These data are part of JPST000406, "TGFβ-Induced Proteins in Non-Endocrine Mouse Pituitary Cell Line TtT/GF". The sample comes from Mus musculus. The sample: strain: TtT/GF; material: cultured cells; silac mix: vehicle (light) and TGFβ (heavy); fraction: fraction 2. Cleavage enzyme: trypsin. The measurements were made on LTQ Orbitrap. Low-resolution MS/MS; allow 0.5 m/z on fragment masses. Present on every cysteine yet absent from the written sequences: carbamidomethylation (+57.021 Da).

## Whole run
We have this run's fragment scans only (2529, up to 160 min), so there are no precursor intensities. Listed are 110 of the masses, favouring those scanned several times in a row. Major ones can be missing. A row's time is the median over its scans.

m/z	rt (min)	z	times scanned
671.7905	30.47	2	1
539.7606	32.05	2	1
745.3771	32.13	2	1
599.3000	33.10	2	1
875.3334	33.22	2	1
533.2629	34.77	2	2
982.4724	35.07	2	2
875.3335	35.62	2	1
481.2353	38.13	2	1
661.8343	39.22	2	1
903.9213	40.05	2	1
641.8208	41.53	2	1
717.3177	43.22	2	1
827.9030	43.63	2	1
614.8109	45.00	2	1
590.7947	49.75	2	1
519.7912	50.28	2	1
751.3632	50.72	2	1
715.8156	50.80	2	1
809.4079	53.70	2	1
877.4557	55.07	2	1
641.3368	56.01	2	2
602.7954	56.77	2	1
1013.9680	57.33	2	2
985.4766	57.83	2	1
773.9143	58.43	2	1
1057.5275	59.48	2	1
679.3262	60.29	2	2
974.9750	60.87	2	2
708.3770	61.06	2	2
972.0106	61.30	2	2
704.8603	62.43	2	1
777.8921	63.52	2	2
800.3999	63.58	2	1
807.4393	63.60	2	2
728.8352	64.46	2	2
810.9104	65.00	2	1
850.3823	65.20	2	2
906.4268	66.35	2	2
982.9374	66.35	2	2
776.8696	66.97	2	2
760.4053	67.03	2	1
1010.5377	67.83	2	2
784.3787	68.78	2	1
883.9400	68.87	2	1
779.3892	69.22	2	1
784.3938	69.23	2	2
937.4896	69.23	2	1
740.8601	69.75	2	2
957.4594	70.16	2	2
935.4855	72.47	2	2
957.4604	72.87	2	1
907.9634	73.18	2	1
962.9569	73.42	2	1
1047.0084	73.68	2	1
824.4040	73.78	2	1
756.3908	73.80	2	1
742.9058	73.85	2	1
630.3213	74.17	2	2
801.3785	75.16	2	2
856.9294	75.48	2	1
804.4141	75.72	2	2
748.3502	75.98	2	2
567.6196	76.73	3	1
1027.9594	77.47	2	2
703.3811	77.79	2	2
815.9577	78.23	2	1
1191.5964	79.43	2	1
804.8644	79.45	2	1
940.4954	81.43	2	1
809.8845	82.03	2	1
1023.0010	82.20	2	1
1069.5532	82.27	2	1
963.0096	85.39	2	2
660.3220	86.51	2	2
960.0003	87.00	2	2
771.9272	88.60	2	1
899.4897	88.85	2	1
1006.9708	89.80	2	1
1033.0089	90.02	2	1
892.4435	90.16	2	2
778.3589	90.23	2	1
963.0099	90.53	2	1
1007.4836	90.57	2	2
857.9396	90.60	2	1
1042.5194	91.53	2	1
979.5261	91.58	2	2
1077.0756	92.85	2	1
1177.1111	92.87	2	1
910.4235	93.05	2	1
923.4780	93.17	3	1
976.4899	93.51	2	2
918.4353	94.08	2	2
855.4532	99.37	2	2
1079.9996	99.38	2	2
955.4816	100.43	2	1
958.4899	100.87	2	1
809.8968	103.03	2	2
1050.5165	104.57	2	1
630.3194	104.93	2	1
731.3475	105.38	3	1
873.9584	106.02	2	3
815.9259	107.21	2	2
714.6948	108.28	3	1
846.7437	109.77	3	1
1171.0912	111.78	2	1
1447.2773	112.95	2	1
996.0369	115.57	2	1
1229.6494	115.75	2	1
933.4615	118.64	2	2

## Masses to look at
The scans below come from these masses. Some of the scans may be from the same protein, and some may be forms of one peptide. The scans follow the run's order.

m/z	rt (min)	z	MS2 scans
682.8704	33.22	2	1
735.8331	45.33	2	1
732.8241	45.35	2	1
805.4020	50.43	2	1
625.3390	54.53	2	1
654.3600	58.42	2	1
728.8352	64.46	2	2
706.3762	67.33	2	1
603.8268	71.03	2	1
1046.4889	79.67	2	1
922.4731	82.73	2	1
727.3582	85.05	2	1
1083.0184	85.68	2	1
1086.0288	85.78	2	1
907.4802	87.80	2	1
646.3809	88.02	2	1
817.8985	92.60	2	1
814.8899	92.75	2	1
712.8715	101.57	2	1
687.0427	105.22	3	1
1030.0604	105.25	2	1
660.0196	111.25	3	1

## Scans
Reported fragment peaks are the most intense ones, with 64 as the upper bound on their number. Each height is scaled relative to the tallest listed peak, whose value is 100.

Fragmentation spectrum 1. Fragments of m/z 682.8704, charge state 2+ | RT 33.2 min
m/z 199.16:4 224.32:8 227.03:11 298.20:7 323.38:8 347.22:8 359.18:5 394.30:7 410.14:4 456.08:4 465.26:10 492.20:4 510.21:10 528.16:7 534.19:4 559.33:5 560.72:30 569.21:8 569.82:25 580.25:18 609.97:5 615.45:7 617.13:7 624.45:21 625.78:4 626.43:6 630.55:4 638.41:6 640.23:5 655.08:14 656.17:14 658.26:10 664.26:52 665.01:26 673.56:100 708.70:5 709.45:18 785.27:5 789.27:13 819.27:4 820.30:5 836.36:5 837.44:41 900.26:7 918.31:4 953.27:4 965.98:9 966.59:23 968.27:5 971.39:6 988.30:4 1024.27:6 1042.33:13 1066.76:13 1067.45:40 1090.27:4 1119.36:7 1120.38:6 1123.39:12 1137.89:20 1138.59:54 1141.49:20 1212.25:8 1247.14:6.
Peak identities: 224.32 [y2 +AK[Label:13C(6)]]; 394.30 [y4 +AV]; 465.26 [y5 +A]; 580.25 [y6 +D]; 709.45 [y7 +E]; 837.44 [y8 +Q]; 966.59 [y9 +E]; 1067.45 [y10 +T]; 534.19 [y10++]; 1138.59 [y11 +A]; 569.82 [y11++]; 626.43 [y12++ +L]; 227.03 [b2 +LL]; 298.20 [b3 +A]; 528.16 [b5 +TE]; 656.17 [b6 +Q]; 785.27 [b7 +E]; 900.26 [b8 +D]; 971.39 [b9 +A]; 1042.33 [b10 +A]; 1141.49 [b11 +V]; 819.27 [y8-H2O]; 820.30 [y8-NH3]; 560.72 [y11-H2O++]; 510.21 [b5-H2O]; 638.41 [b6-H2O]; 953.27 [b9-H2O]; 1123.39 [b11-H2O]; 199.16 [a2]; 673.56 [p-H2O++]
Best match: LLATEQEDAAVAK[Label:13C(6)]
How sure: 99%

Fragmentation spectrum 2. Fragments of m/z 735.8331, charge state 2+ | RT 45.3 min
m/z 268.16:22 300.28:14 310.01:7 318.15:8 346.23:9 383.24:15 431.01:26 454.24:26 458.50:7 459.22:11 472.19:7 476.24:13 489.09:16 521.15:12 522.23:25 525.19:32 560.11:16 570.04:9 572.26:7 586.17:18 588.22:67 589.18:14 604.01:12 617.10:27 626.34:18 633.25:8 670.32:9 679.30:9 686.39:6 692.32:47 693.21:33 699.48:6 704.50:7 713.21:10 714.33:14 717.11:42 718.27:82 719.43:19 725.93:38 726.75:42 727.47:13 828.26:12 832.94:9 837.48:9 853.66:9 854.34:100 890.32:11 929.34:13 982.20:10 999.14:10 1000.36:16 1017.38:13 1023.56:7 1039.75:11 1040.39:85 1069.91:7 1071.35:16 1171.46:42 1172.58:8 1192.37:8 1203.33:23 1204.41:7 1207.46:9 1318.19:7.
Peak identities: 268.16 [y2 +DK[Label:13C(6)]]; 383.24 [y3 +D]; 454.24 [y4 +A]; 525.19 [y5 +A]; 626.34 [y6 +T]; 854.34 [y8 +NN]; 1040.39 [y9 +W]; 1171.46 [y10 +M]; 586.17 [y10++]; 679.30 [y12++ +GE]; 300.28 [b3 +LGE]; 431.01 [b4 +M]; 617.10 [b5 +W]; 1017.38 [b9]; 1203.33 [b11 +AD]; 1023.56 [y9-NH3]; 713.21 [b6-H2O]; 714.33 [b6-NH3]; 828.26 [b7-NH3]; 929.34 [b8-NH3]; 1000.36 [b9-NH3]; 1071.35 [b10-NH3]; 726.75 [p-H2O++]; 1172.58 [y10 isotope]; 1204.41 [b11 isotope]
Best match: LGEMWNNTAADDK[Label:13C(6)]
How sure: 99%

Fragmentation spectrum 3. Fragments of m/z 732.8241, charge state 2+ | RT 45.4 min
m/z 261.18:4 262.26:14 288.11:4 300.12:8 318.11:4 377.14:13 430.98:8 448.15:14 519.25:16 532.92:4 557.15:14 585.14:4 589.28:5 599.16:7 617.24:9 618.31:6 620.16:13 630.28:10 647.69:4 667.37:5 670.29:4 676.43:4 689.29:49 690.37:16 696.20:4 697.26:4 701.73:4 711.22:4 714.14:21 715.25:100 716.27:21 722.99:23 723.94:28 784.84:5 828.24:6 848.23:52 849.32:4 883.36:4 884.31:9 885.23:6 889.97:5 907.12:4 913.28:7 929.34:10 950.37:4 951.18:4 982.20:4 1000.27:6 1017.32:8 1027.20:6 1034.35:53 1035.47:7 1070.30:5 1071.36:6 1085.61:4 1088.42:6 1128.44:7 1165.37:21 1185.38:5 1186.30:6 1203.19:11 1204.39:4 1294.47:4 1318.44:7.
Relative to scan 2, the neutral mass is about 6.02 Da lighter. Shared peaks include that scan's b3, b4, b5, b9 and b11. Shifted by that mass: scan 2's y2 to 262.26, y3 to 377.14, y4 to 448.15, y5 to 519.25, y6 to 620.16.
Peak identities: 262.26 [y2 +DK]; 377.14 [y3 +D]; 448.15 [y4 +A]; 519.25 [y5 +A]; 620.16 [y6 +T]; 848.23 [y8 +NN]; 1034.35 [y9 +W]; 1165.37 [y10 +M]; 1294.47 [y11 +E]; 647.69 [y11++]; 676.43 [y12++ +G]; 300.12 [b3 +LGE]; 430.98 [b4 +M]; 617.24 [b5 +W]; 1017.32 [b9]; 1088.42 [b10 +A]; 1203.19 [b11 +D]; 1318.44 [b12 +D]; 599.16 [b5-H2O]; 714.14 [b6-NH3]; 828.24 [b7-NH3]; 929.34 [b8-NH3]; 1000.27 [b9-NH3]; 1070.30 [b10-H2O]; 1071.36 [b10-NH3]; 1185.38 [b11-H2O]; 1186.30 [b11-NH3]; 589.28 [a5]; 723.94 [p-H2O++]; 849.32 [y8 isotope]; 1035.47 [y9 isotope]
Best match: LGEMWNNTAADDK
How sure: 99%

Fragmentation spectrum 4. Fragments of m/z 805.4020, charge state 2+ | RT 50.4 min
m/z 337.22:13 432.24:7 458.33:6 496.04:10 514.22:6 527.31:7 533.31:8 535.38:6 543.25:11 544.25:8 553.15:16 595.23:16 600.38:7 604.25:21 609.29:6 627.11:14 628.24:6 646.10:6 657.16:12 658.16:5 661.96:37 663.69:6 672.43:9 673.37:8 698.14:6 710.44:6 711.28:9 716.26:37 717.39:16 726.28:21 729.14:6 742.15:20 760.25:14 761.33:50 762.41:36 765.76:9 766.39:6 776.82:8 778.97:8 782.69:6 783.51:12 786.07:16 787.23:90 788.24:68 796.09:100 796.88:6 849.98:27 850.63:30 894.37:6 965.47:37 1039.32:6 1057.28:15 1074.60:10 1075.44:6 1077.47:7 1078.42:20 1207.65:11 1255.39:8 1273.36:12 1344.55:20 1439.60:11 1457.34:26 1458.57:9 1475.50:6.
Peak identities: 337.22 [y3 +ALK[Label:13C(6)]]; 553.15 [y5 +SE]; 716.26 [y6 +Y]; 850.63 [y7 +K[Label:13C(6)]]; 965.47 [y8 +D]; 1078.42 [y9 +L]; 1207.65 [y10 +E]; 604.25 [y10++]; 661.96 [y11++ +D]; 726.28 [y12++ +E]; 776.82 [y13++ +T]; 760.25 [b7]; 894.37 [b8 +K[Label:13C(6)]]; 1057.28 [b9 +Y]; 1273.36 [b11 +SE]; 1344.55 [b12 +A]; 1457.34 [b13 +L]; 535.38 [y5-H2O]; 698.14 [y6-H2O]; 514.22 [b5-H2O]; 627.11 [b6-H2O]; 742.15 [b7-H2O]; 1039.32 [b9-H2O]; 1255.39 [b11-H2O]; 1439.60 [b13-H2O]; 796.09 [p-H2O++]; 628.24 [b6-H2O isotope]; 717.39 [y6 isotope]
Best match: GTEDELDK[Label:13C(6)]YSEALK[Label:13C(6)]
How sure: 99%

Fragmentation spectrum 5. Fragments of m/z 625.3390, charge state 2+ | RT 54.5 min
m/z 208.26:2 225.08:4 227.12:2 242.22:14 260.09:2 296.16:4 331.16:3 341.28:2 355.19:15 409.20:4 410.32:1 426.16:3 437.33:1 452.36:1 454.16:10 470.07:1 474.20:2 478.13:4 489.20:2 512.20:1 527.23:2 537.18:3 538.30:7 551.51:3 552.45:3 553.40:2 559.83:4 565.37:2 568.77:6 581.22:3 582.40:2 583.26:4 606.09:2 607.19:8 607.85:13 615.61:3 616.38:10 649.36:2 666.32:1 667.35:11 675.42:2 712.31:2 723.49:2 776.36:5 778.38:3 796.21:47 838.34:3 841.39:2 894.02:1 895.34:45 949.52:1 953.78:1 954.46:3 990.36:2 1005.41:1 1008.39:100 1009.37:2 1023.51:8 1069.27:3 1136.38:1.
Peak identities: 296.16 [y2 +DR[Label:13C(6)]]; 409.20 [y3 +L]; 538.30 [y4 +E]; 667.35 [y5 +E]; 796.21 [y6 +E]; 895.34 [y7 +V]; 1008.39 [y8 +L]; 568.77 [y9++ +Q]; 242.22 [b2 +IQ]; 355.19 [b3 +L]; 454.16 [b4 +V]; 583.26 [b5 +E]; 712.31 [b6 +E]; 841.39 [b7 +E]; 954.46 [b8 +L]; 649.36 [y5-H2O]; 778.38 [y6-H2O]; 225.08 [b2-NH3]; 565.37 [b5-H2O]; 426.16 [a4]; 616.38 [p-H2O++]; 410.32 [y3 isotope]; 1009.37 [y8 isotope]
Best match: IQLVEEELDR[Label:13C(6)]
How sure: 99%

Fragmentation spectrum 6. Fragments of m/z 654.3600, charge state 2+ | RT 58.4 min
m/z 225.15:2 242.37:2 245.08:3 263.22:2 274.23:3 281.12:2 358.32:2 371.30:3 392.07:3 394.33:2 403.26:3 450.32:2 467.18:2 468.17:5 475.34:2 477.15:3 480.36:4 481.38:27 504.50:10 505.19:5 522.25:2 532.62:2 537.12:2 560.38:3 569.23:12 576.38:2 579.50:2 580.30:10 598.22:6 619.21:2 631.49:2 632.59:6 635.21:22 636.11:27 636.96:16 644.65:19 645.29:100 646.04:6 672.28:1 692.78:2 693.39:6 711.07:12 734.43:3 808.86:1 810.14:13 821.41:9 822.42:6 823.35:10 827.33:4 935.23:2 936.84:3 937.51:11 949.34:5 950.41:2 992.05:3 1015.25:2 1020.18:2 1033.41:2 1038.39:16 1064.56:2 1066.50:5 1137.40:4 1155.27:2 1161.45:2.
Peak identities: 281.12 [y2 +QK[Label:13C(6)]]; 481.38 [y4 +SL]; 580.30 [y5 +V]; 693.39 [y6 +L]; 937.51 [y8 +DE]; 1066.50 [y9 +E]; 827.33 [b7]; 263.22 [y2-H2O]; 225.15 [b2-NH3]; 468.17 [b4-H2O]; 598.22 [b5-NH3]; 645.29 [p-H2O++]
Best match: QLEDELVSLQK[Label:13C(6)]
How sure: 99%

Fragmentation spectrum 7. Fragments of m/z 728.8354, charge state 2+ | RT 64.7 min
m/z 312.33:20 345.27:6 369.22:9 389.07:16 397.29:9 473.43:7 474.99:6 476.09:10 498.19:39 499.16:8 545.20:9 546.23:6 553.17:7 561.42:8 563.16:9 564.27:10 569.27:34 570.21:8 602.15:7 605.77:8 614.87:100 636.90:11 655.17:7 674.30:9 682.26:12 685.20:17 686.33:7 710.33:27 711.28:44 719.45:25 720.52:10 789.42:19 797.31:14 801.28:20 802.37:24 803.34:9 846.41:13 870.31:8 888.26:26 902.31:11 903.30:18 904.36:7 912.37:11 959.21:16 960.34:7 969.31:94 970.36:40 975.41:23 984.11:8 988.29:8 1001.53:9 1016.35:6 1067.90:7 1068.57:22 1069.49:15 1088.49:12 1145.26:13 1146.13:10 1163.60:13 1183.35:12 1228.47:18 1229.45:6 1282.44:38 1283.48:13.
Peak identities: 498.19 [y3 +WMR[Label:13C(6)]]; 569.27 [y4 +A]; 682.26 [y5 +I]; 797.31 [y6 +D]; 912.37 [y7 +D]; 969.31 [y8 +G]; 1068.57 [y9 +V]; 1228.47 [y10 +C]; 614.87 [y10++]; 389.07 [b3 +VEC]; 545.20 [b5 +VG]; 888.26 [b8 +DDI]; 959.21 [b9 +A]; 605.77 [y10-H2O++]; 870.31 [b8-H2O]; 499.16 [y3 isotope]; 570.21 [y4 isotope]; 960.34 [b9 isotope]; 970.36 [y8 isotope]; 1069.49 [y9 isotope]; 1229.45 [y10 isotope]
Best match: VECVGDDIAWMR[Label:13C(6)]
How sure: 99%

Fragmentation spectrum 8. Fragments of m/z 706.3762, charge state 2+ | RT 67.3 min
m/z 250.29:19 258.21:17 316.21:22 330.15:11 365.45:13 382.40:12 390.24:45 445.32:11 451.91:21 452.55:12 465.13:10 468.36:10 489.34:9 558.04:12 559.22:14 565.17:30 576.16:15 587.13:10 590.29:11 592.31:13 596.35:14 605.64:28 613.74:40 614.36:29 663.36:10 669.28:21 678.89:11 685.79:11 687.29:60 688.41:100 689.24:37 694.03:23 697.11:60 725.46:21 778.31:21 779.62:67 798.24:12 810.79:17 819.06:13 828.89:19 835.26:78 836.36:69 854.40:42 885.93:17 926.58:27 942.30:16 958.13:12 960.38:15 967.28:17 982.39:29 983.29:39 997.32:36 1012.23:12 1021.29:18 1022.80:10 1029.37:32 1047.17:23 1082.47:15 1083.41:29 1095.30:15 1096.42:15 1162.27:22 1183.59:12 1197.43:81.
Peak identities: 451.91 [y4]; 565.17 [y5 +L]; 779.62 [y7 +TI]; 390.24 [y7++]; 926.58 [y8 +F]; 997.32 [y9 +A]; 1183.59 [y11 +GE]; 592.31 [y11++]; 960.38 [b9]; 1047.17 [b10 +S]; 1162.27 [b11 +D]; 942.30 [b9-H2O]; 1029.37 [b10-H2O]; 697.11 [p-H2O++]
Best match: EVGEAFTILSDPK[Label:13C(6)]
How sure: 99%

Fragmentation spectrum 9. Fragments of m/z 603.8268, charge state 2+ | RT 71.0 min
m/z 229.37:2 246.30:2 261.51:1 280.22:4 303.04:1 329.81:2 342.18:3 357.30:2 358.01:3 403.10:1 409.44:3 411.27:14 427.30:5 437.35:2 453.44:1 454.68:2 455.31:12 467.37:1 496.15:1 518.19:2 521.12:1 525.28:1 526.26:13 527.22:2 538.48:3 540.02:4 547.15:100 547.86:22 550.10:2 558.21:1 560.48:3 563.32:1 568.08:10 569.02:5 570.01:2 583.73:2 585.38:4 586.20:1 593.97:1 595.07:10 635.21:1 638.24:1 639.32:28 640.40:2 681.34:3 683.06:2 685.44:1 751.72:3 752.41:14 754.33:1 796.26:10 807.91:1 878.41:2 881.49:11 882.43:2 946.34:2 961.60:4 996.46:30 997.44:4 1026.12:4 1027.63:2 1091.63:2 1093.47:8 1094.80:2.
Peak identities: 280.22 [y2 +VR[Label:13C(6)]]; 411.27 [y3 +M]; 526.26 [y4 +D]; 639.32 [y5 +I]; 752.41 [y6 +I]; 881.49 [y7 +E]; 996.46 [y8 +D]; 1093.47 [y9 +P]; 547.15 [y9++]; 455.31 [b4]; 568.08 [b5 +I]; 681.34 [b6 +I]; 796.26 [b7 +D]; 427.30 [a4]; 595.07 [p-H2O++]; 527.22 [y4 isotope]; 640.40 [y5 isotope]; 882.43 [y7 isotope]; 997.44 [y8 isotope]
Best match: IPDEIIDMVR[Label:13C(6)]
How sure: 99%

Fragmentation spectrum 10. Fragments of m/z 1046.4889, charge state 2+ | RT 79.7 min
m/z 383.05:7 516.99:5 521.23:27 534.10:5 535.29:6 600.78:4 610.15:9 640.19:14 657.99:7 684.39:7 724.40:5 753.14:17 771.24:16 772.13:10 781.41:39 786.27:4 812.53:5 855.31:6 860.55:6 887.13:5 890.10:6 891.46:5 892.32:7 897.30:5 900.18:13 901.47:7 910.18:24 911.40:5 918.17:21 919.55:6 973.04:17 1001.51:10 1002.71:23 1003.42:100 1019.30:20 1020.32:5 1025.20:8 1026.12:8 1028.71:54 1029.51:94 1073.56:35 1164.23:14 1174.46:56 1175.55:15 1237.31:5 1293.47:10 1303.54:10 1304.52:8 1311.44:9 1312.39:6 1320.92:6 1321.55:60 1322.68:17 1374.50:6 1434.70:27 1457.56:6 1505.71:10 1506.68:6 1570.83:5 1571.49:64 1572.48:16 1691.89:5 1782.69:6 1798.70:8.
Peak identities: 610.15 [y5]; 724.40 [y6 +N]; 781.41 [y7 +G]; 910.18 [y8 +E]; 1073.56 [y9 +Y]; 1174.46 [y10 +T]; 1321.55 [y11 +F]; 1434.70 [y12 +L]; 1505.71 [y13 +A]; 1691.89 [y14 +W]; 1003.42 [y17++ +PTD]; 771.24 [b7]; 918.17 [b8 +F]; 1019.30 [b9 +T]; 1311.44 [b11 +YE]; 1798.70 [b16]; 892.32 [y8-H2O]; 1303.54 [y11-H2O]; 383.05 [b4-H2O]; 640.19 [b6-H2O]; 900.18 [b8-H2O]; 1001.51 [b9-H2O]; 1293.47 [b11-H2O]; 753.14 [b7-H2O or y13++]; 772.13 [b7 isotope]; 1020.32 [b9 isotope]; 1175.55 [y10 isotope]; 1312.39 [b11 isotope]; 1322.68 [y11 isotope]; 1506.68 [y13 isotope]
Best match: SPTDWALFTYEGNSNDIR[Label:13C(6)]
How sure: 99%

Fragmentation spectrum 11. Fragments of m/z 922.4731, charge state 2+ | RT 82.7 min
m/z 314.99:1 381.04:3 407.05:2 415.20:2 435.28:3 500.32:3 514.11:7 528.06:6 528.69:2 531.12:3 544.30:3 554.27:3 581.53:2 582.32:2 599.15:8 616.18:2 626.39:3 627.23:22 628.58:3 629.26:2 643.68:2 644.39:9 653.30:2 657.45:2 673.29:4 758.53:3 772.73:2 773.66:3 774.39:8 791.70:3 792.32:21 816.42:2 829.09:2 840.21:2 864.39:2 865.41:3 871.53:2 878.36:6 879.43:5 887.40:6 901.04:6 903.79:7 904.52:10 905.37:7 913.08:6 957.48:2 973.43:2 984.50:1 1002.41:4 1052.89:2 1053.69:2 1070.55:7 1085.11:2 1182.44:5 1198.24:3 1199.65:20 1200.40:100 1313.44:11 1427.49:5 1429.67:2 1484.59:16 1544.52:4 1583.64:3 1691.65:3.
Peak identities: 415.20 [y3 +DFK[Label:13C(6)]]; 544.30 [y4 +E]; 673.29 [y5 +E]; 774.39 [y6 +T]; 887.40 [y7 +I]; 1002.41 [y8 +D]; 1200.40 [y10 +PT]; 1313.44 [y11 +L]; 1427.49 [y12 +N]; 1484.59 [y13 +G]; 1583.64 [y14 +V]; 792.32 [y14++]; 531.12 [b5]; 644.39 [b6 +L]; 957.48 [b9 +PTD]; 1070.55 [b10 +I]; 1429.67 [b13 +TEE]; 1544.52 [b14 +D]; 1691.65 [b15 +F]; 1182.44 [y10-H2O]; 514.11 [b5-NH3]; 626.39 [b6-H2O]; 627.23 [b6-NH3]
Best match: LFVGNLPTDITEEDFK[Label:13C(6)]
How sure: 99%

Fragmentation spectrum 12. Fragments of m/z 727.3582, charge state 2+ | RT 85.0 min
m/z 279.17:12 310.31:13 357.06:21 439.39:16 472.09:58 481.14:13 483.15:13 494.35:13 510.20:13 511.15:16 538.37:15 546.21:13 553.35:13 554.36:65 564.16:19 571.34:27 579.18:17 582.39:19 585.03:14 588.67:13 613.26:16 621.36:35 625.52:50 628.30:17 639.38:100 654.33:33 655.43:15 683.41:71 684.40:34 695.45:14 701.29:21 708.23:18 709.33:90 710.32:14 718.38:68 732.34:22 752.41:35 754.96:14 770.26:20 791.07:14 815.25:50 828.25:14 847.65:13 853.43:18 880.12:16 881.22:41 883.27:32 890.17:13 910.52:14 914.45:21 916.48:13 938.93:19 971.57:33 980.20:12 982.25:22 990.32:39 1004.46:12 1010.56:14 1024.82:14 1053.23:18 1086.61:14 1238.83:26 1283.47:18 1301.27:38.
Peak identities: 357.06 [y3 +GFK[Label:13C(6)]]; 472.09 [y4 +D]; 571.34 [y5 +V]; 815.25 [y7 +ML]; 914.45 [y8 +V]; 971.57 [y9 +G]; 1086.61 [y10 +D]; 625.52 [y11++ +Y]; 483.15 [b4]; 639.38 [b6 +GV]; 770.26 [b7 +M]; 883.27 [b8 +L]; 982.25 [b9 +V]; 1301.27 [b12 +DGF]; 1283.47 [b12-H2O]; 718.38 [p-H2O++]
Best match: GFYDGVMLVDGFK[Label:13C(6)]
How sure: 99%

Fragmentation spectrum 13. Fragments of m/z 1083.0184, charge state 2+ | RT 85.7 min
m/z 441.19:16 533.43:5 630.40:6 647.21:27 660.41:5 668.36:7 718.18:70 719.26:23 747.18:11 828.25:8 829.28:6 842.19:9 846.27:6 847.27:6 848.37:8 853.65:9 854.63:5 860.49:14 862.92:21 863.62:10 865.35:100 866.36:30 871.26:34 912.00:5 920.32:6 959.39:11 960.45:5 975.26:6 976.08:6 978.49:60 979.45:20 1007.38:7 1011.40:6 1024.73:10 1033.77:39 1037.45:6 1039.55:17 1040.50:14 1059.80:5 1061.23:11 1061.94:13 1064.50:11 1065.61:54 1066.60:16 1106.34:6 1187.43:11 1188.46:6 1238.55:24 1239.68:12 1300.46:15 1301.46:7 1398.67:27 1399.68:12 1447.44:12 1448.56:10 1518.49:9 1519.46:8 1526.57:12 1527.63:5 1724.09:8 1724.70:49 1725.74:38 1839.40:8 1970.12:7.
Peak identities: 533.43 [y4]; 647.21 [y5 +N]; 718.18 [y6 +A]; 865.35 [y7 +F]; 978.49 [y8 +L]; 1238.55 [y10 +FL]; 1398.67 [y11 +C]; 1526.57 [y12 +Q]; 1724.70 [y14 +PT]; 862.92 [y14++]; 920.32 [y15++ +D]; 1033.77 [y17++ +PE]; 441.19 [b4]; 1187.43 [b10]; 1300.46 [b11 +L]; 1447.44 [b12 +F]; 1518.49 [b13 +A]; 848.37 [y7-NH3]; 719.26 [y6 isotope]; 866.36 [y7 isotope]; 979.45 [y8 isotope]; 1188.46 [b10 isotope]; 1239.68 [y10 isotope]; 1301.46 [b11 isotope]; 1399.68 [y11 isotope]; 1448.56 [b12 isotope]; 1519.46 [b13 isotope]; 1527.63 [y12 isotope]; 1725.74 [y14 isotope]
Best match: VPEDPTQCFLLFANQTER
How sure: 99%

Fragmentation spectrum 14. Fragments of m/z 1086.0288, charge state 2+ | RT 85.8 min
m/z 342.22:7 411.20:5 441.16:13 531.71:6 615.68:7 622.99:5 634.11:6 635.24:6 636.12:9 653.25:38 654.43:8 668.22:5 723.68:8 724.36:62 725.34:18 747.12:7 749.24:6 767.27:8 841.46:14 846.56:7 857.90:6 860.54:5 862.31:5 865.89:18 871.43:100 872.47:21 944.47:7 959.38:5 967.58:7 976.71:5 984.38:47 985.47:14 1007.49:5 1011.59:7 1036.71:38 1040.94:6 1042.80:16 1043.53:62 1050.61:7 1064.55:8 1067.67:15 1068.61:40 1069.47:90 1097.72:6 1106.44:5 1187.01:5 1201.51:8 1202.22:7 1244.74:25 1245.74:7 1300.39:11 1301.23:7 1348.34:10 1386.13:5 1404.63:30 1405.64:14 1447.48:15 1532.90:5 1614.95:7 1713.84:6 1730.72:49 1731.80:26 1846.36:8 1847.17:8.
Relative to scan 13, this peptide measures about 6.02 Da heavier. Shared peaks include that scan's b4, b11 and b12. Shifted by that mass: scan 13's y5 to 653.25, y6 to 724.36, y7 to 871.43, y8 to 984.38, y10 to 1244.74.
Peak identities: 411.20 [y3 +TER[Label:13C(6)]]; 653.25 [y5 +NQ]; 724.36 [y6 +A]; 871.43 [y7 +F]; 984.38 [y8 +L]; 1097.72 [y9 +L]; 1244.74 [y10 +F]; 622.99 [y10++]; 1404.63 [y11 +C]; 1730.72 [y14 +PTQ]; 865.89 [y14++]; 1036.71 [y17++ +PED]; 441.16 [b4]; 767.27 [b7 +PTQ]; 1300.39 [b11]; 1447.48 [b12 +F]; 635.24 [y5-H2O]; 636.12 [y5-NH3]; 1713.84 [y14-NH3]; 749.24 [b7-H2O]; 654.43 [y5 isotope]; 725.34 [y6 isotope]; 872.47 [y7 isotope]; 985.47 [y8 isotope]; 1245.74 [y10 isotope]; 1301.23 [b11 isotope]; 1405.64 [y11 isotope]; 1731.80 [y14 isotope]
Best match: VPEDPTQCFLLFANQTER[Label:13C(6)]
How sure: 99%

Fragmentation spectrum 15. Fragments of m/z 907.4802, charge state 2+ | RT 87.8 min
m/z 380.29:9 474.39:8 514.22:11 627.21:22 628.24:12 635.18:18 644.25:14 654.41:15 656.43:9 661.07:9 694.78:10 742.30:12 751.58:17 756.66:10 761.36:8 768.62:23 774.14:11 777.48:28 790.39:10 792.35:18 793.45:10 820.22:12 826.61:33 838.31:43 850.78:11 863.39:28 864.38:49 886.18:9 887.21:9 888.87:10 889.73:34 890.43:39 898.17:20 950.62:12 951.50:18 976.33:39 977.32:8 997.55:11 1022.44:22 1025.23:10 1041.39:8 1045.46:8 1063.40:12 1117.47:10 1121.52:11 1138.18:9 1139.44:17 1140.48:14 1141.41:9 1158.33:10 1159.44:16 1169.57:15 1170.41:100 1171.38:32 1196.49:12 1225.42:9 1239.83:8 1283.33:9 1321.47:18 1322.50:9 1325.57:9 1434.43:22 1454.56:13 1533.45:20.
Peak identities: 380.29 [y3 +VQK[Label:13C(6)]]; 838.31 [y7]; 951.50 [y8 +I]; 1022.44 [y9 +A]; 1121.52 [y10 +V]; 790.39 [y14++]; 792.35 [b7]; 863.39 [b8 +A]; 976.33 [b9 +I]; 1063.40 [b10 +S]; 1321.47 [b12 +EE]; 1434.43 [b13 +L]; 1533.45 [b14 +V]; 820.22 [y7-H2O]; 774.14 [b7-H2O]; 1045.46 [b10-H2O]; 898.17 [p-H2O++]; 793.45 [b7 isotope]; 977.32 [b9 isotope]; 1322.50 [b12 isotope]
Best match: AYLESEVAISEELVQK[Label:13C(6)]
How sure: 99%

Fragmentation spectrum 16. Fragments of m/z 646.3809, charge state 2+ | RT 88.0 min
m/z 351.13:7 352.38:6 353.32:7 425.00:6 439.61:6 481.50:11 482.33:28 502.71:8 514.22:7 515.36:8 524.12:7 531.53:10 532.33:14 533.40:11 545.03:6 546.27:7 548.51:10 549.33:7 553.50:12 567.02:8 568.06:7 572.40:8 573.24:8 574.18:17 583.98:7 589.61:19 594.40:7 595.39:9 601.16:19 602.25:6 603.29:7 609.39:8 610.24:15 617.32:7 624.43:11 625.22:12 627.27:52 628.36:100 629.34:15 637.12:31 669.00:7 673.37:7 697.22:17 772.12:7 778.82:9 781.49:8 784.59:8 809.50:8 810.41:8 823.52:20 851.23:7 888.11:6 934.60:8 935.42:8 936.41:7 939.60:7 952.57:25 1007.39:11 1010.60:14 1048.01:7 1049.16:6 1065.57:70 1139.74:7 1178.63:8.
Peak identities: 353.32 [y3 +ATR[Label:13C(6)]]; 482.33 [y4 +E]; 595.39 [y5 +L]; 823.52 [y7 +DL]; 952.57 [y8 +E]; 1065.57 [y9 +I]; 1178.63 [y10 +I]; 810.41 [b7]; 939.60 [b8 +E]; 1010.60 [b9 +A]; 934.60 [y8-H2O]; 637.12 [p-H2O++]
Best match: IIIEDLLEATR[Label:13C(6)]
How sure: 99%

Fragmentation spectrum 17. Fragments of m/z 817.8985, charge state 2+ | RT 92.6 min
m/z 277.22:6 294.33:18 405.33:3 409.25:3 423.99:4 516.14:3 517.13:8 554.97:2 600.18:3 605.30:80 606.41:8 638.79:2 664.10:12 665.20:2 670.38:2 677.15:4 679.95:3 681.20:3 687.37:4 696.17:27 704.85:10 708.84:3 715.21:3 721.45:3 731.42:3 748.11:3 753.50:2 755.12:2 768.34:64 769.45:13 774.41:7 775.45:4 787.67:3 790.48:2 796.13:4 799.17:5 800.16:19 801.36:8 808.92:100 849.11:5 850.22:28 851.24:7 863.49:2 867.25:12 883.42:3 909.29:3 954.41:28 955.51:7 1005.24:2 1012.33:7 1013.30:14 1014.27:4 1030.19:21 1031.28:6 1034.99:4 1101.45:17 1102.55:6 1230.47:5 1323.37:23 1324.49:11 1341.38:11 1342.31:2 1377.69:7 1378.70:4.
Peak identities: 409.25 [y3 +DLR[Label:13C(6)]]; 605.30 [y5 +PV]; 768.34 [y6 +Y]; 954.41 [y7 +W]; 1101.45 [y8 +F]; 1230.47 [y9 +E]; 1377.69 [y10 +F]; 681.20 [b5]; 867.25 [b6 +W]; 1030.19 [b7 +Y]; 1341.38 [b10 +PVD]; 516.14 [b4-H2O]; 517.13 [b4-NH3]; 664.10 [b5-NH3]; 850.22 [b6-NH3]; 1012.33 [b7-H2O]; 1013.30 [b7-NH3]; 1323.37 [b10-H2O]; 808.92 [p-H2O++]; 606.41 [y5 isotope]; 665.20 [b5-NH3 isotope]; 769.45 [y6 isotope]; 851.24 [b6-NH3 isotope]; 955.51 [y7 isotope]; 1014.27 [b7-NH3 isotope]; 1031.28 [b7 isotope]; 1102.55 [y8 isotope]; 1342.31 [b10 isotope]; 1378.70 [y10 isotope]
Best match: QEFEFWYPVDLR[Label:13C(6)]
How sure: 99%

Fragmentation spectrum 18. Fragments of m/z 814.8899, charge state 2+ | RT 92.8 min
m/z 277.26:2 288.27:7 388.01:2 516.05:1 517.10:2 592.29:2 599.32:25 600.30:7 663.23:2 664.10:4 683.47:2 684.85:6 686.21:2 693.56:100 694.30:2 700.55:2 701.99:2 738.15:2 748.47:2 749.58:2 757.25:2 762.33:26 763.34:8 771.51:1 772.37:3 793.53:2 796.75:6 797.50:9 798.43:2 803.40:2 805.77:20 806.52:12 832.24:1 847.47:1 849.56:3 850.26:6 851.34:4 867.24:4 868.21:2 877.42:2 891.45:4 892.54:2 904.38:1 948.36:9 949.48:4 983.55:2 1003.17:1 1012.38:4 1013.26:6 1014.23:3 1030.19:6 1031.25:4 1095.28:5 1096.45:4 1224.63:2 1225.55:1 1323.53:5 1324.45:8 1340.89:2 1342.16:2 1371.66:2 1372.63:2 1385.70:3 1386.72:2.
Compared with scan 17, this peptide measures about 6.02 Da lighter. The peaks in common include scan 17's b6 and b7. Moved by the same mass: scan 17's y5 to 599.32, y6 to 762.33, y7 to 948.36, y8 to 1095.28, y9 to 1224.63.
Peak identities: 288.27 [y2 +LR]; 599.32 [y5 +PVD]; 762.33 [y6 +Y]; 948.36 [y7 +W]; 1095.28 [y8 +F]; 1224.63 [y9 +E]; 1371.66 [y10 +F]; 867.24 [b6]; 1030.19 [b7 +Y]; 517.10 [b4-NH3]; 664.10 [b5-NH3]; 850.26 [b6-NH3]; 1012.38 [b7-H2O]; 1013.26 [b7-NH3]; 1323.53 [b10-H2O]; 1324.45 [b10-NH3]; 805.77 [p-H2O++]; 600.30 [y5 isotope]; 763.34 [y6 isotope]; 851.34 [b6-NH3 isotope]; 868.21 [b6 isotope]; 949.48 [y7 isotope]; 1014.23 [b7-NH3 isotope]; 1031.25 [b7 isotope]; 1096.45 [y8 isotope]; 1225.55 [y9 isotope]; 1372.63 [y10 isotope]
Best match: QEFEFWYPVDLR
How sure: 99%

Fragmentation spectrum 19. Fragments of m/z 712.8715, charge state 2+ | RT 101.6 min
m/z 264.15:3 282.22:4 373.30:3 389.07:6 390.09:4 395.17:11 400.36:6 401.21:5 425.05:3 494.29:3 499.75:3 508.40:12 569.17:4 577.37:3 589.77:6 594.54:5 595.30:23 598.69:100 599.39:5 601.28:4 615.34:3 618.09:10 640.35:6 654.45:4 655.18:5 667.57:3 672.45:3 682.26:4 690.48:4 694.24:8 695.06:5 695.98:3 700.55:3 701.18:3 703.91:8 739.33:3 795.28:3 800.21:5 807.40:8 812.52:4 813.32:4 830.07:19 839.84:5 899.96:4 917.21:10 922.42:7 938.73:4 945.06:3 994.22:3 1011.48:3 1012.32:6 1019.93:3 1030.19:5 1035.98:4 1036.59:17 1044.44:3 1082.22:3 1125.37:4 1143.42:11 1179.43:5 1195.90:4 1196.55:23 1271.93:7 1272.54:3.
Peak identities: 282.22 [y2 +EK[Label:13C(6)]]; 395.17 [y3 +L]; 508.40 [y4 +L]; 595.30 [y5 +S]; 807.40 [y7 +VL]; 922.42 [y8 +D]; 1036.59 [y9 +N]; 1196.55 [y10 +C]; 598.69 [y10++]; 389.07 [b3 +DIC]; 618.09 [b5 +ND]; 917.21 [b8 +VLS]; 1143.42 [b10 +LL]; 1272.54 [b11 +E]; 264.15 [y2-H2O]; 1179.43 [y10-NH3]; 813.32 [b7-NH3]; 1012.32 [b9-H2O]; 1125.37 [b10-H2O]; 703.91 [p-H2O++]
Best match: DICNDVLSLLEK[Label:13C(6)]
How sure: 99%

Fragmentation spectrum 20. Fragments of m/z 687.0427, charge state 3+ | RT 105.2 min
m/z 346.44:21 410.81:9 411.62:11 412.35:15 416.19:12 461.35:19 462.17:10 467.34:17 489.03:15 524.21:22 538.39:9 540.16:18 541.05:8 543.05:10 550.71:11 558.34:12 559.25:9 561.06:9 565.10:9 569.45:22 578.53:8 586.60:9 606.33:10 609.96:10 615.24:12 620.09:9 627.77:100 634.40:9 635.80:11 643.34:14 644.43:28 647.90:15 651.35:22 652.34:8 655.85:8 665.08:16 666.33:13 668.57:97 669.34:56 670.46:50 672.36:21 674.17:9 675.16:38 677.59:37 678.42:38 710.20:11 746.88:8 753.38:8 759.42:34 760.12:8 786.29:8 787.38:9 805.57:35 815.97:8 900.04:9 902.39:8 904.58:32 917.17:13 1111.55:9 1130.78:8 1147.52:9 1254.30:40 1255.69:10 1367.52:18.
Peak identities: 467.34 [y3 +WQK[Label:13C(6)]]; 805.57 [y6 +IPQ]; 904.58 [y7 +V]; 1147.52 [y10 +ATA]; 759.42 [y14++]; 815.97 [y15++ +L]; 543.05 [b11++]; 627.77 [b13++ +AV]; 569.45 [b12-H2O++]
Best match: EIADLGEALATAVIPQWQK[Label:13C(6)]
How sure: 99%

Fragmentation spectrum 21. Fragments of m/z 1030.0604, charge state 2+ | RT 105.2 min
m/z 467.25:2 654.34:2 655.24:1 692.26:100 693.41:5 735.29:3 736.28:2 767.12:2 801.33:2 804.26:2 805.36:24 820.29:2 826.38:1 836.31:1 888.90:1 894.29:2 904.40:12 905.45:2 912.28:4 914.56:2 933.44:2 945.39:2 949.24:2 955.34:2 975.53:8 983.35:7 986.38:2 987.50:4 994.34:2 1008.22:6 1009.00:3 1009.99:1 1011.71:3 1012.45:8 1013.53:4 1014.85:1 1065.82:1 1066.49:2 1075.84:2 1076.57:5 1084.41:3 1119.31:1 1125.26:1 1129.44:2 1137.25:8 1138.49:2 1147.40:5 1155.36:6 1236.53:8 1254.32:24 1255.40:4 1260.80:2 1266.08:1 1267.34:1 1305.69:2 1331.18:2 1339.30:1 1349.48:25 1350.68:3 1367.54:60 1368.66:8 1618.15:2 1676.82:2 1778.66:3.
Same neutral mass as scan 20, at another charge and at about the same time. The peaks in common include scan 20's y3, y6, y7 and y10.
Peak identities: 467.25 [y3 +WQK[Label:13C(6)]]; 692.26 [y5 +PQ]; 805.36 [y6 +I]; 904.40 [y7 +V]; 975.53 [y8 +A]; 1076.57 [y9 +T]; 1147.40 [y10 +A]; 1260.80 [y11 +L]; 912.28 [b9]; 983.35 [b10 +A]; 1084.41 [b11 +T]; 1155.36 [b12 +A]; 1254.32 [b13 +V]; 1367.54 [b14 +I]; 1778.66 [b17 +PQW]; 1129.44 [y10-H2O]; 1137.25 [b12-H2O]; 1236.53 [b13-H2O]; 1349.48 [b14-H2O]; 693.41 [y5 isotope]; 905.45 [y7 isotope]; 1255.40 [b13 isotope]; 1350.68 [b14-H2O isotope]; 1368.66 [b14 isotope]
Best match: EIADLGEALATAVIPQWQK[Label:13C(6)]
How sure: 99%

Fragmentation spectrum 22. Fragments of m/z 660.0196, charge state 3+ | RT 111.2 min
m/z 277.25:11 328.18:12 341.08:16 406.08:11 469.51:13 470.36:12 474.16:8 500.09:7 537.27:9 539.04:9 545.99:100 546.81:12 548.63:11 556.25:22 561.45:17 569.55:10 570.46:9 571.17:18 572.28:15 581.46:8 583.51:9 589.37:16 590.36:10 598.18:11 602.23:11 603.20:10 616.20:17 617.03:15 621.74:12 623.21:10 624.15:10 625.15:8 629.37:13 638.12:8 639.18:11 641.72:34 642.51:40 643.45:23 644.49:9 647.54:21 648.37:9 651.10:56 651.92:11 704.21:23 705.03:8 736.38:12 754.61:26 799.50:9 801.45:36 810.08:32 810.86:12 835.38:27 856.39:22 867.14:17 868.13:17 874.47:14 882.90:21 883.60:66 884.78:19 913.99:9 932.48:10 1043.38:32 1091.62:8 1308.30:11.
Peak identities: 341.08 [y3 +MGK[Label:13C(6)]]; 571.17 [y5 +TE]; 799.50 [y7 +EV]; 856.39 [y8 +G]; 621.74 [y12++]; 883.60 [y17++]; 623.21 [b6]; 736.38 [b7 +L]; 835.38 [b8 +V]; 704.21 [b14++]; 581.46 [b12-H2O++]
Best match: VLPLEALVTDAGEVTEMGK[Label:13C(6)]
How sure: 99%

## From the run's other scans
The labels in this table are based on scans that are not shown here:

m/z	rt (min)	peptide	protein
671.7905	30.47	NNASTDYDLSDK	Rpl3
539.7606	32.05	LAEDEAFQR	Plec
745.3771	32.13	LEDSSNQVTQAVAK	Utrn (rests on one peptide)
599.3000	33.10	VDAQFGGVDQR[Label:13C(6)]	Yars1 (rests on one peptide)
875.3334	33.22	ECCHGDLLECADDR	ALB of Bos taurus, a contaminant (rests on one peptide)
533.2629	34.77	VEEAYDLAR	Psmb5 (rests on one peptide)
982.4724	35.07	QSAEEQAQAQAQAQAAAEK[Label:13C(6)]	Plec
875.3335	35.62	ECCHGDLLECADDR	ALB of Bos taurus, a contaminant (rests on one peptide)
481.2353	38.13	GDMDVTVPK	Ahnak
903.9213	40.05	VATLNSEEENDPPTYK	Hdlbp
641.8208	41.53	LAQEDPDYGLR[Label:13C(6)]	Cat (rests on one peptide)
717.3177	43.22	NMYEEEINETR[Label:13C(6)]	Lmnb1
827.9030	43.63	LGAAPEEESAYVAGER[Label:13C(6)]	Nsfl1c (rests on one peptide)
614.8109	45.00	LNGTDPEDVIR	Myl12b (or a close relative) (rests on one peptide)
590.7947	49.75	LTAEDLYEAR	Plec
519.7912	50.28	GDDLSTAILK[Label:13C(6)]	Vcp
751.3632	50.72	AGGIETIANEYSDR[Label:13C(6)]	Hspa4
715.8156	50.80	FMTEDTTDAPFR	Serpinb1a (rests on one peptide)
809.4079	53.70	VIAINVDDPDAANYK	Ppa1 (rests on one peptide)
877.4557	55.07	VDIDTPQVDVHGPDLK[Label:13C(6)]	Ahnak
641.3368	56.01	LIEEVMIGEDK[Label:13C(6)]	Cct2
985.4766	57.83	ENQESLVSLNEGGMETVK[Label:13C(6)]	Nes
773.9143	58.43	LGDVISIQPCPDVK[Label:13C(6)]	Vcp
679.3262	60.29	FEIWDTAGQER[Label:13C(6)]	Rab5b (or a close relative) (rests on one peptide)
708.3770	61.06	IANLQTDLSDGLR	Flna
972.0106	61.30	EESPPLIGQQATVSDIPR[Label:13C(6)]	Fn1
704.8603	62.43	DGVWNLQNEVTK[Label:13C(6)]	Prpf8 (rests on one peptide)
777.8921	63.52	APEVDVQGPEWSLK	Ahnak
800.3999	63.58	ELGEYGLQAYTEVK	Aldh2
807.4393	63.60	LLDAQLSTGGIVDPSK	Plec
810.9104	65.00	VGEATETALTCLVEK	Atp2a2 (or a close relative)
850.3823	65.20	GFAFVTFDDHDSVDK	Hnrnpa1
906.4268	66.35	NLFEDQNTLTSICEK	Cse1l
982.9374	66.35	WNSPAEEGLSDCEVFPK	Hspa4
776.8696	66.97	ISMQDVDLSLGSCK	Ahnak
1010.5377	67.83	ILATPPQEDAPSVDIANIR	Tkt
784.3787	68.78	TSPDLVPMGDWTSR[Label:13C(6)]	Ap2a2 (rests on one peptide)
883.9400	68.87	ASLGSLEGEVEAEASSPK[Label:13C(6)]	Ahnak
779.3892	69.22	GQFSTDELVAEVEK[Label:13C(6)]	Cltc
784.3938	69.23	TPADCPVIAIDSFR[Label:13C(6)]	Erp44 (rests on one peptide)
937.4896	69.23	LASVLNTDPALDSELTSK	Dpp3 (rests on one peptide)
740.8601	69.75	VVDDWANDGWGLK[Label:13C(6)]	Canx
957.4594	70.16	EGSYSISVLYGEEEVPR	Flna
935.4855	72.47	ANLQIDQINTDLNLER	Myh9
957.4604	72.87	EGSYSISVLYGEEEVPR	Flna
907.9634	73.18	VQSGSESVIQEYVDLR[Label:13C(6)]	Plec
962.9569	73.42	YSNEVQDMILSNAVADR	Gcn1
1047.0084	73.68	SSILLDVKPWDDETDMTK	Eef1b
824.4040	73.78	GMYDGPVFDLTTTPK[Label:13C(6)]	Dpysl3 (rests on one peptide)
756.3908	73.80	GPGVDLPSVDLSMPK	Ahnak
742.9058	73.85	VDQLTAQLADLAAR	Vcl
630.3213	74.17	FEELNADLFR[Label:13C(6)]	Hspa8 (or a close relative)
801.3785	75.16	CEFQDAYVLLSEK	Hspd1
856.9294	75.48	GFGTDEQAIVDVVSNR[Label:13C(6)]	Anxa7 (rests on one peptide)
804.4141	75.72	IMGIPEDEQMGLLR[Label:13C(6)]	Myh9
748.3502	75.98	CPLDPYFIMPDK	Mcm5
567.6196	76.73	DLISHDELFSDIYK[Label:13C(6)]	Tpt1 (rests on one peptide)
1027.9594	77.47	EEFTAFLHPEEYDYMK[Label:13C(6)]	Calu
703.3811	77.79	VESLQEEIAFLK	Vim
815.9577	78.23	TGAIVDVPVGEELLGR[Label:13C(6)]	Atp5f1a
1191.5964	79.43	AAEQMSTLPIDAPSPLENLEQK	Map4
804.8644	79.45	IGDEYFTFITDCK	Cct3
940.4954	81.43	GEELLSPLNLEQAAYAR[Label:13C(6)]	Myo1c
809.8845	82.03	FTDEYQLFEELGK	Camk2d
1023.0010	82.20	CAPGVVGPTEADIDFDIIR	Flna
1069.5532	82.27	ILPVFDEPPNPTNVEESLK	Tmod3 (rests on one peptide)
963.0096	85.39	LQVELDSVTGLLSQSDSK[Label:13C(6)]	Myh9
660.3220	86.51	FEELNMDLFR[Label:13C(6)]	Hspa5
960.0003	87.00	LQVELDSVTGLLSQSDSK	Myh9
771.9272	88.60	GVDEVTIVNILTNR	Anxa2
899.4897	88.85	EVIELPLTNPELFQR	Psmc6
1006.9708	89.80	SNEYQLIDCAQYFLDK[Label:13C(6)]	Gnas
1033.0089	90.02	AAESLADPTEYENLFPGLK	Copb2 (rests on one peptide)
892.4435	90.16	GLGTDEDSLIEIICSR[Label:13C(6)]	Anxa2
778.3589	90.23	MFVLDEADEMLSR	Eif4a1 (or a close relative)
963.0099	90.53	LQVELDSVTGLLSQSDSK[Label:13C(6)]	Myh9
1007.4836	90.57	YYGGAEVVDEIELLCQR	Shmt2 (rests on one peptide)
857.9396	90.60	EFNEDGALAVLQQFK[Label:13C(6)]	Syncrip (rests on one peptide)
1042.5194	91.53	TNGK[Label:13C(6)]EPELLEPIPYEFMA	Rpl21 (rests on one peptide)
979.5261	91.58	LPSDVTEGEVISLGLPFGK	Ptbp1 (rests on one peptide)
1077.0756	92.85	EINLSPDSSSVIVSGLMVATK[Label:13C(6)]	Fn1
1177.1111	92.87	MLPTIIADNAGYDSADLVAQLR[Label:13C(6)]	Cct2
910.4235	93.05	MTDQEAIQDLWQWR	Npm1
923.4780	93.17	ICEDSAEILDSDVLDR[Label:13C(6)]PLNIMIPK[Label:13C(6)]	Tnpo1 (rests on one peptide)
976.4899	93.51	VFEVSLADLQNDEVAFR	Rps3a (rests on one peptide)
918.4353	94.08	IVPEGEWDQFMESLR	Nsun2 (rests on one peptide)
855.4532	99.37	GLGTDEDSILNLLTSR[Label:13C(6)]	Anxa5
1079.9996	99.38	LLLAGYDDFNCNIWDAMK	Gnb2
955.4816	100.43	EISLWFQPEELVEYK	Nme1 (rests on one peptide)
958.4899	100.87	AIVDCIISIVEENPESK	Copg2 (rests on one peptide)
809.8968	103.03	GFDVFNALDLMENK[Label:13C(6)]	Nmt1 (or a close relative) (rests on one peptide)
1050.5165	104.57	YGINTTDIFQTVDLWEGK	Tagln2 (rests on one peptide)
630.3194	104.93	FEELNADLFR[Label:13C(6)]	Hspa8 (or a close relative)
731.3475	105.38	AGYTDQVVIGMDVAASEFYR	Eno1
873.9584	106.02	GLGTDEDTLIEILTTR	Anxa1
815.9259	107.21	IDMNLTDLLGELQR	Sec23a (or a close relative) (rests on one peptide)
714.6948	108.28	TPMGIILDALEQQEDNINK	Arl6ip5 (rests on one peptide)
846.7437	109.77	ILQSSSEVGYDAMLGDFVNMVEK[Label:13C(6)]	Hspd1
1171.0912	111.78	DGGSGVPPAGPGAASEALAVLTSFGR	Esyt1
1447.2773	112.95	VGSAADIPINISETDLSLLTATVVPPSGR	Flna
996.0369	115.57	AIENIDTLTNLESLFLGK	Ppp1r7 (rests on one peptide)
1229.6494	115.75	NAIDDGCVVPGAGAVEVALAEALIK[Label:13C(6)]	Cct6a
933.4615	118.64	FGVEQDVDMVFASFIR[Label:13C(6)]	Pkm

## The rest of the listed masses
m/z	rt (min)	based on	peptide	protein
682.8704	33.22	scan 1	LLATEQEDAAVAK[Label:13C(6)]	Rrbp1
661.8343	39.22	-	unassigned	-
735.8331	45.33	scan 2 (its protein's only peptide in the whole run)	LGEMWNNTAADDK[Label:13C(6)]	Hmgb1 (rests on one peptide)
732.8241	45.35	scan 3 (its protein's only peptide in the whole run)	LGEMWNNTAADDK	Hmgb1 (rests on one peptide)
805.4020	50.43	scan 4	GTEDELDK[Label:13C(6)]YSEALK[Label:13C(6)]	Tpm1 (or a close relative)
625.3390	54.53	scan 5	IQLVEEELDR[Label:13C(6)]	Tpm1 (or a close relative)
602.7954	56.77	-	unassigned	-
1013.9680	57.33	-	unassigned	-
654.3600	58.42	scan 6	QLEDELVSLQK[Label:13C(6)]	Tpm1
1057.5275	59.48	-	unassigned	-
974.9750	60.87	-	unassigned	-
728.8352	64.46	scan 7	VECVGDDIAWMR[Label:13C(6)]	Pck2
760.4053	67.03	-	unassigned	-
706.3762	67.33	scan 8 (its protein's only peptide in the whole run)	EVGEAFTILSDPK[Label:13C(6)]	Dnajc7 (rests on one peptide)
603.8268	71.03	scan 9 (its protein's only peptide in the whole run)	IPDEIIDMVR[Label:13C(6)]	Lsm4 (rests on one peptide)
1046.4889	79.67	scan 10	SPTDWALFTYEGNSNDIR[Label:13C(6)]	Dbnl
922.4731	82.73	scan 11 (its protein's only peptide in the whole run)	LFVGNLPTDITEEDFK[Label:13C(6)]	Pspc1 (rests on one peptide)
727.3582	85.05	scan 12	GFYDGVMLVDGFK[Label:13C(6)]	Lars1
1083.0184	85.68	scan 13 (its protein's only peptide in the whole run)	VPEDPTQCFLLFANQTER	Cyb5r1 (rests on one peptide)
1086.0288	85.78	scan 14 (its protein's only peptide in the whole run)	VPEDPTQCFLLFANQTER[Label:13C(6)]	Cyb5r1 (rests on one peptide)
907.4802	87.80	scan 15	AYLESEVAISEELVQK[Label:13C(6)]	Rtn4
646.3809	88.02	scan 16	IIIEDLLEATR[Label:13C(6)]	Gcn1
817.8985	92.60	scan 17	QEFEFWYPVDLR[Label:13C(6)]	Lars1
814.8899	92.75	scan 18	QEFEFWYPVDLR	Lars1
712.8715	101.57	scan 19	DICNDVLSLLEK[Label:13C(6)]	Ywhaz
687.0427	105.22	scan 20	EIADLGEALATAVIPQWQK[Label:13C(6)]	Aars1
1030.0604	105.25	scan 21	EIADLGEALATAVIPQWQK[Label:13C(6)]	Aars1
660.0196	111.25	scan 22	VLPLEALVTDAGEVTEMGK[Label:13C(6)]	Gcn1

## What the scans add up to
- Scans 4, 5 and 6: 3 peptides of Tropomyosin alpha-1 chain (Tpm1, P58771). These scans cover residues 38-48, 52-65 and 92-101 of its 284 residues. 2 of the peptides could also come from a close relative.
- Scans 12, 17 and 18: 2 peptides of Leucine--tRNA ligase, cytoplasmic (Lars1, Q8BMJ2). These scans cover residues 473-485 and 662-673 of its 1178 residues.
- Scans 16 and 22: 2 peptides of Stalled ribosome sensor GCN1 (Gcn1, E9PVA8). These scans cover residues 617-635 and 2151-2161 of its 2671 residues.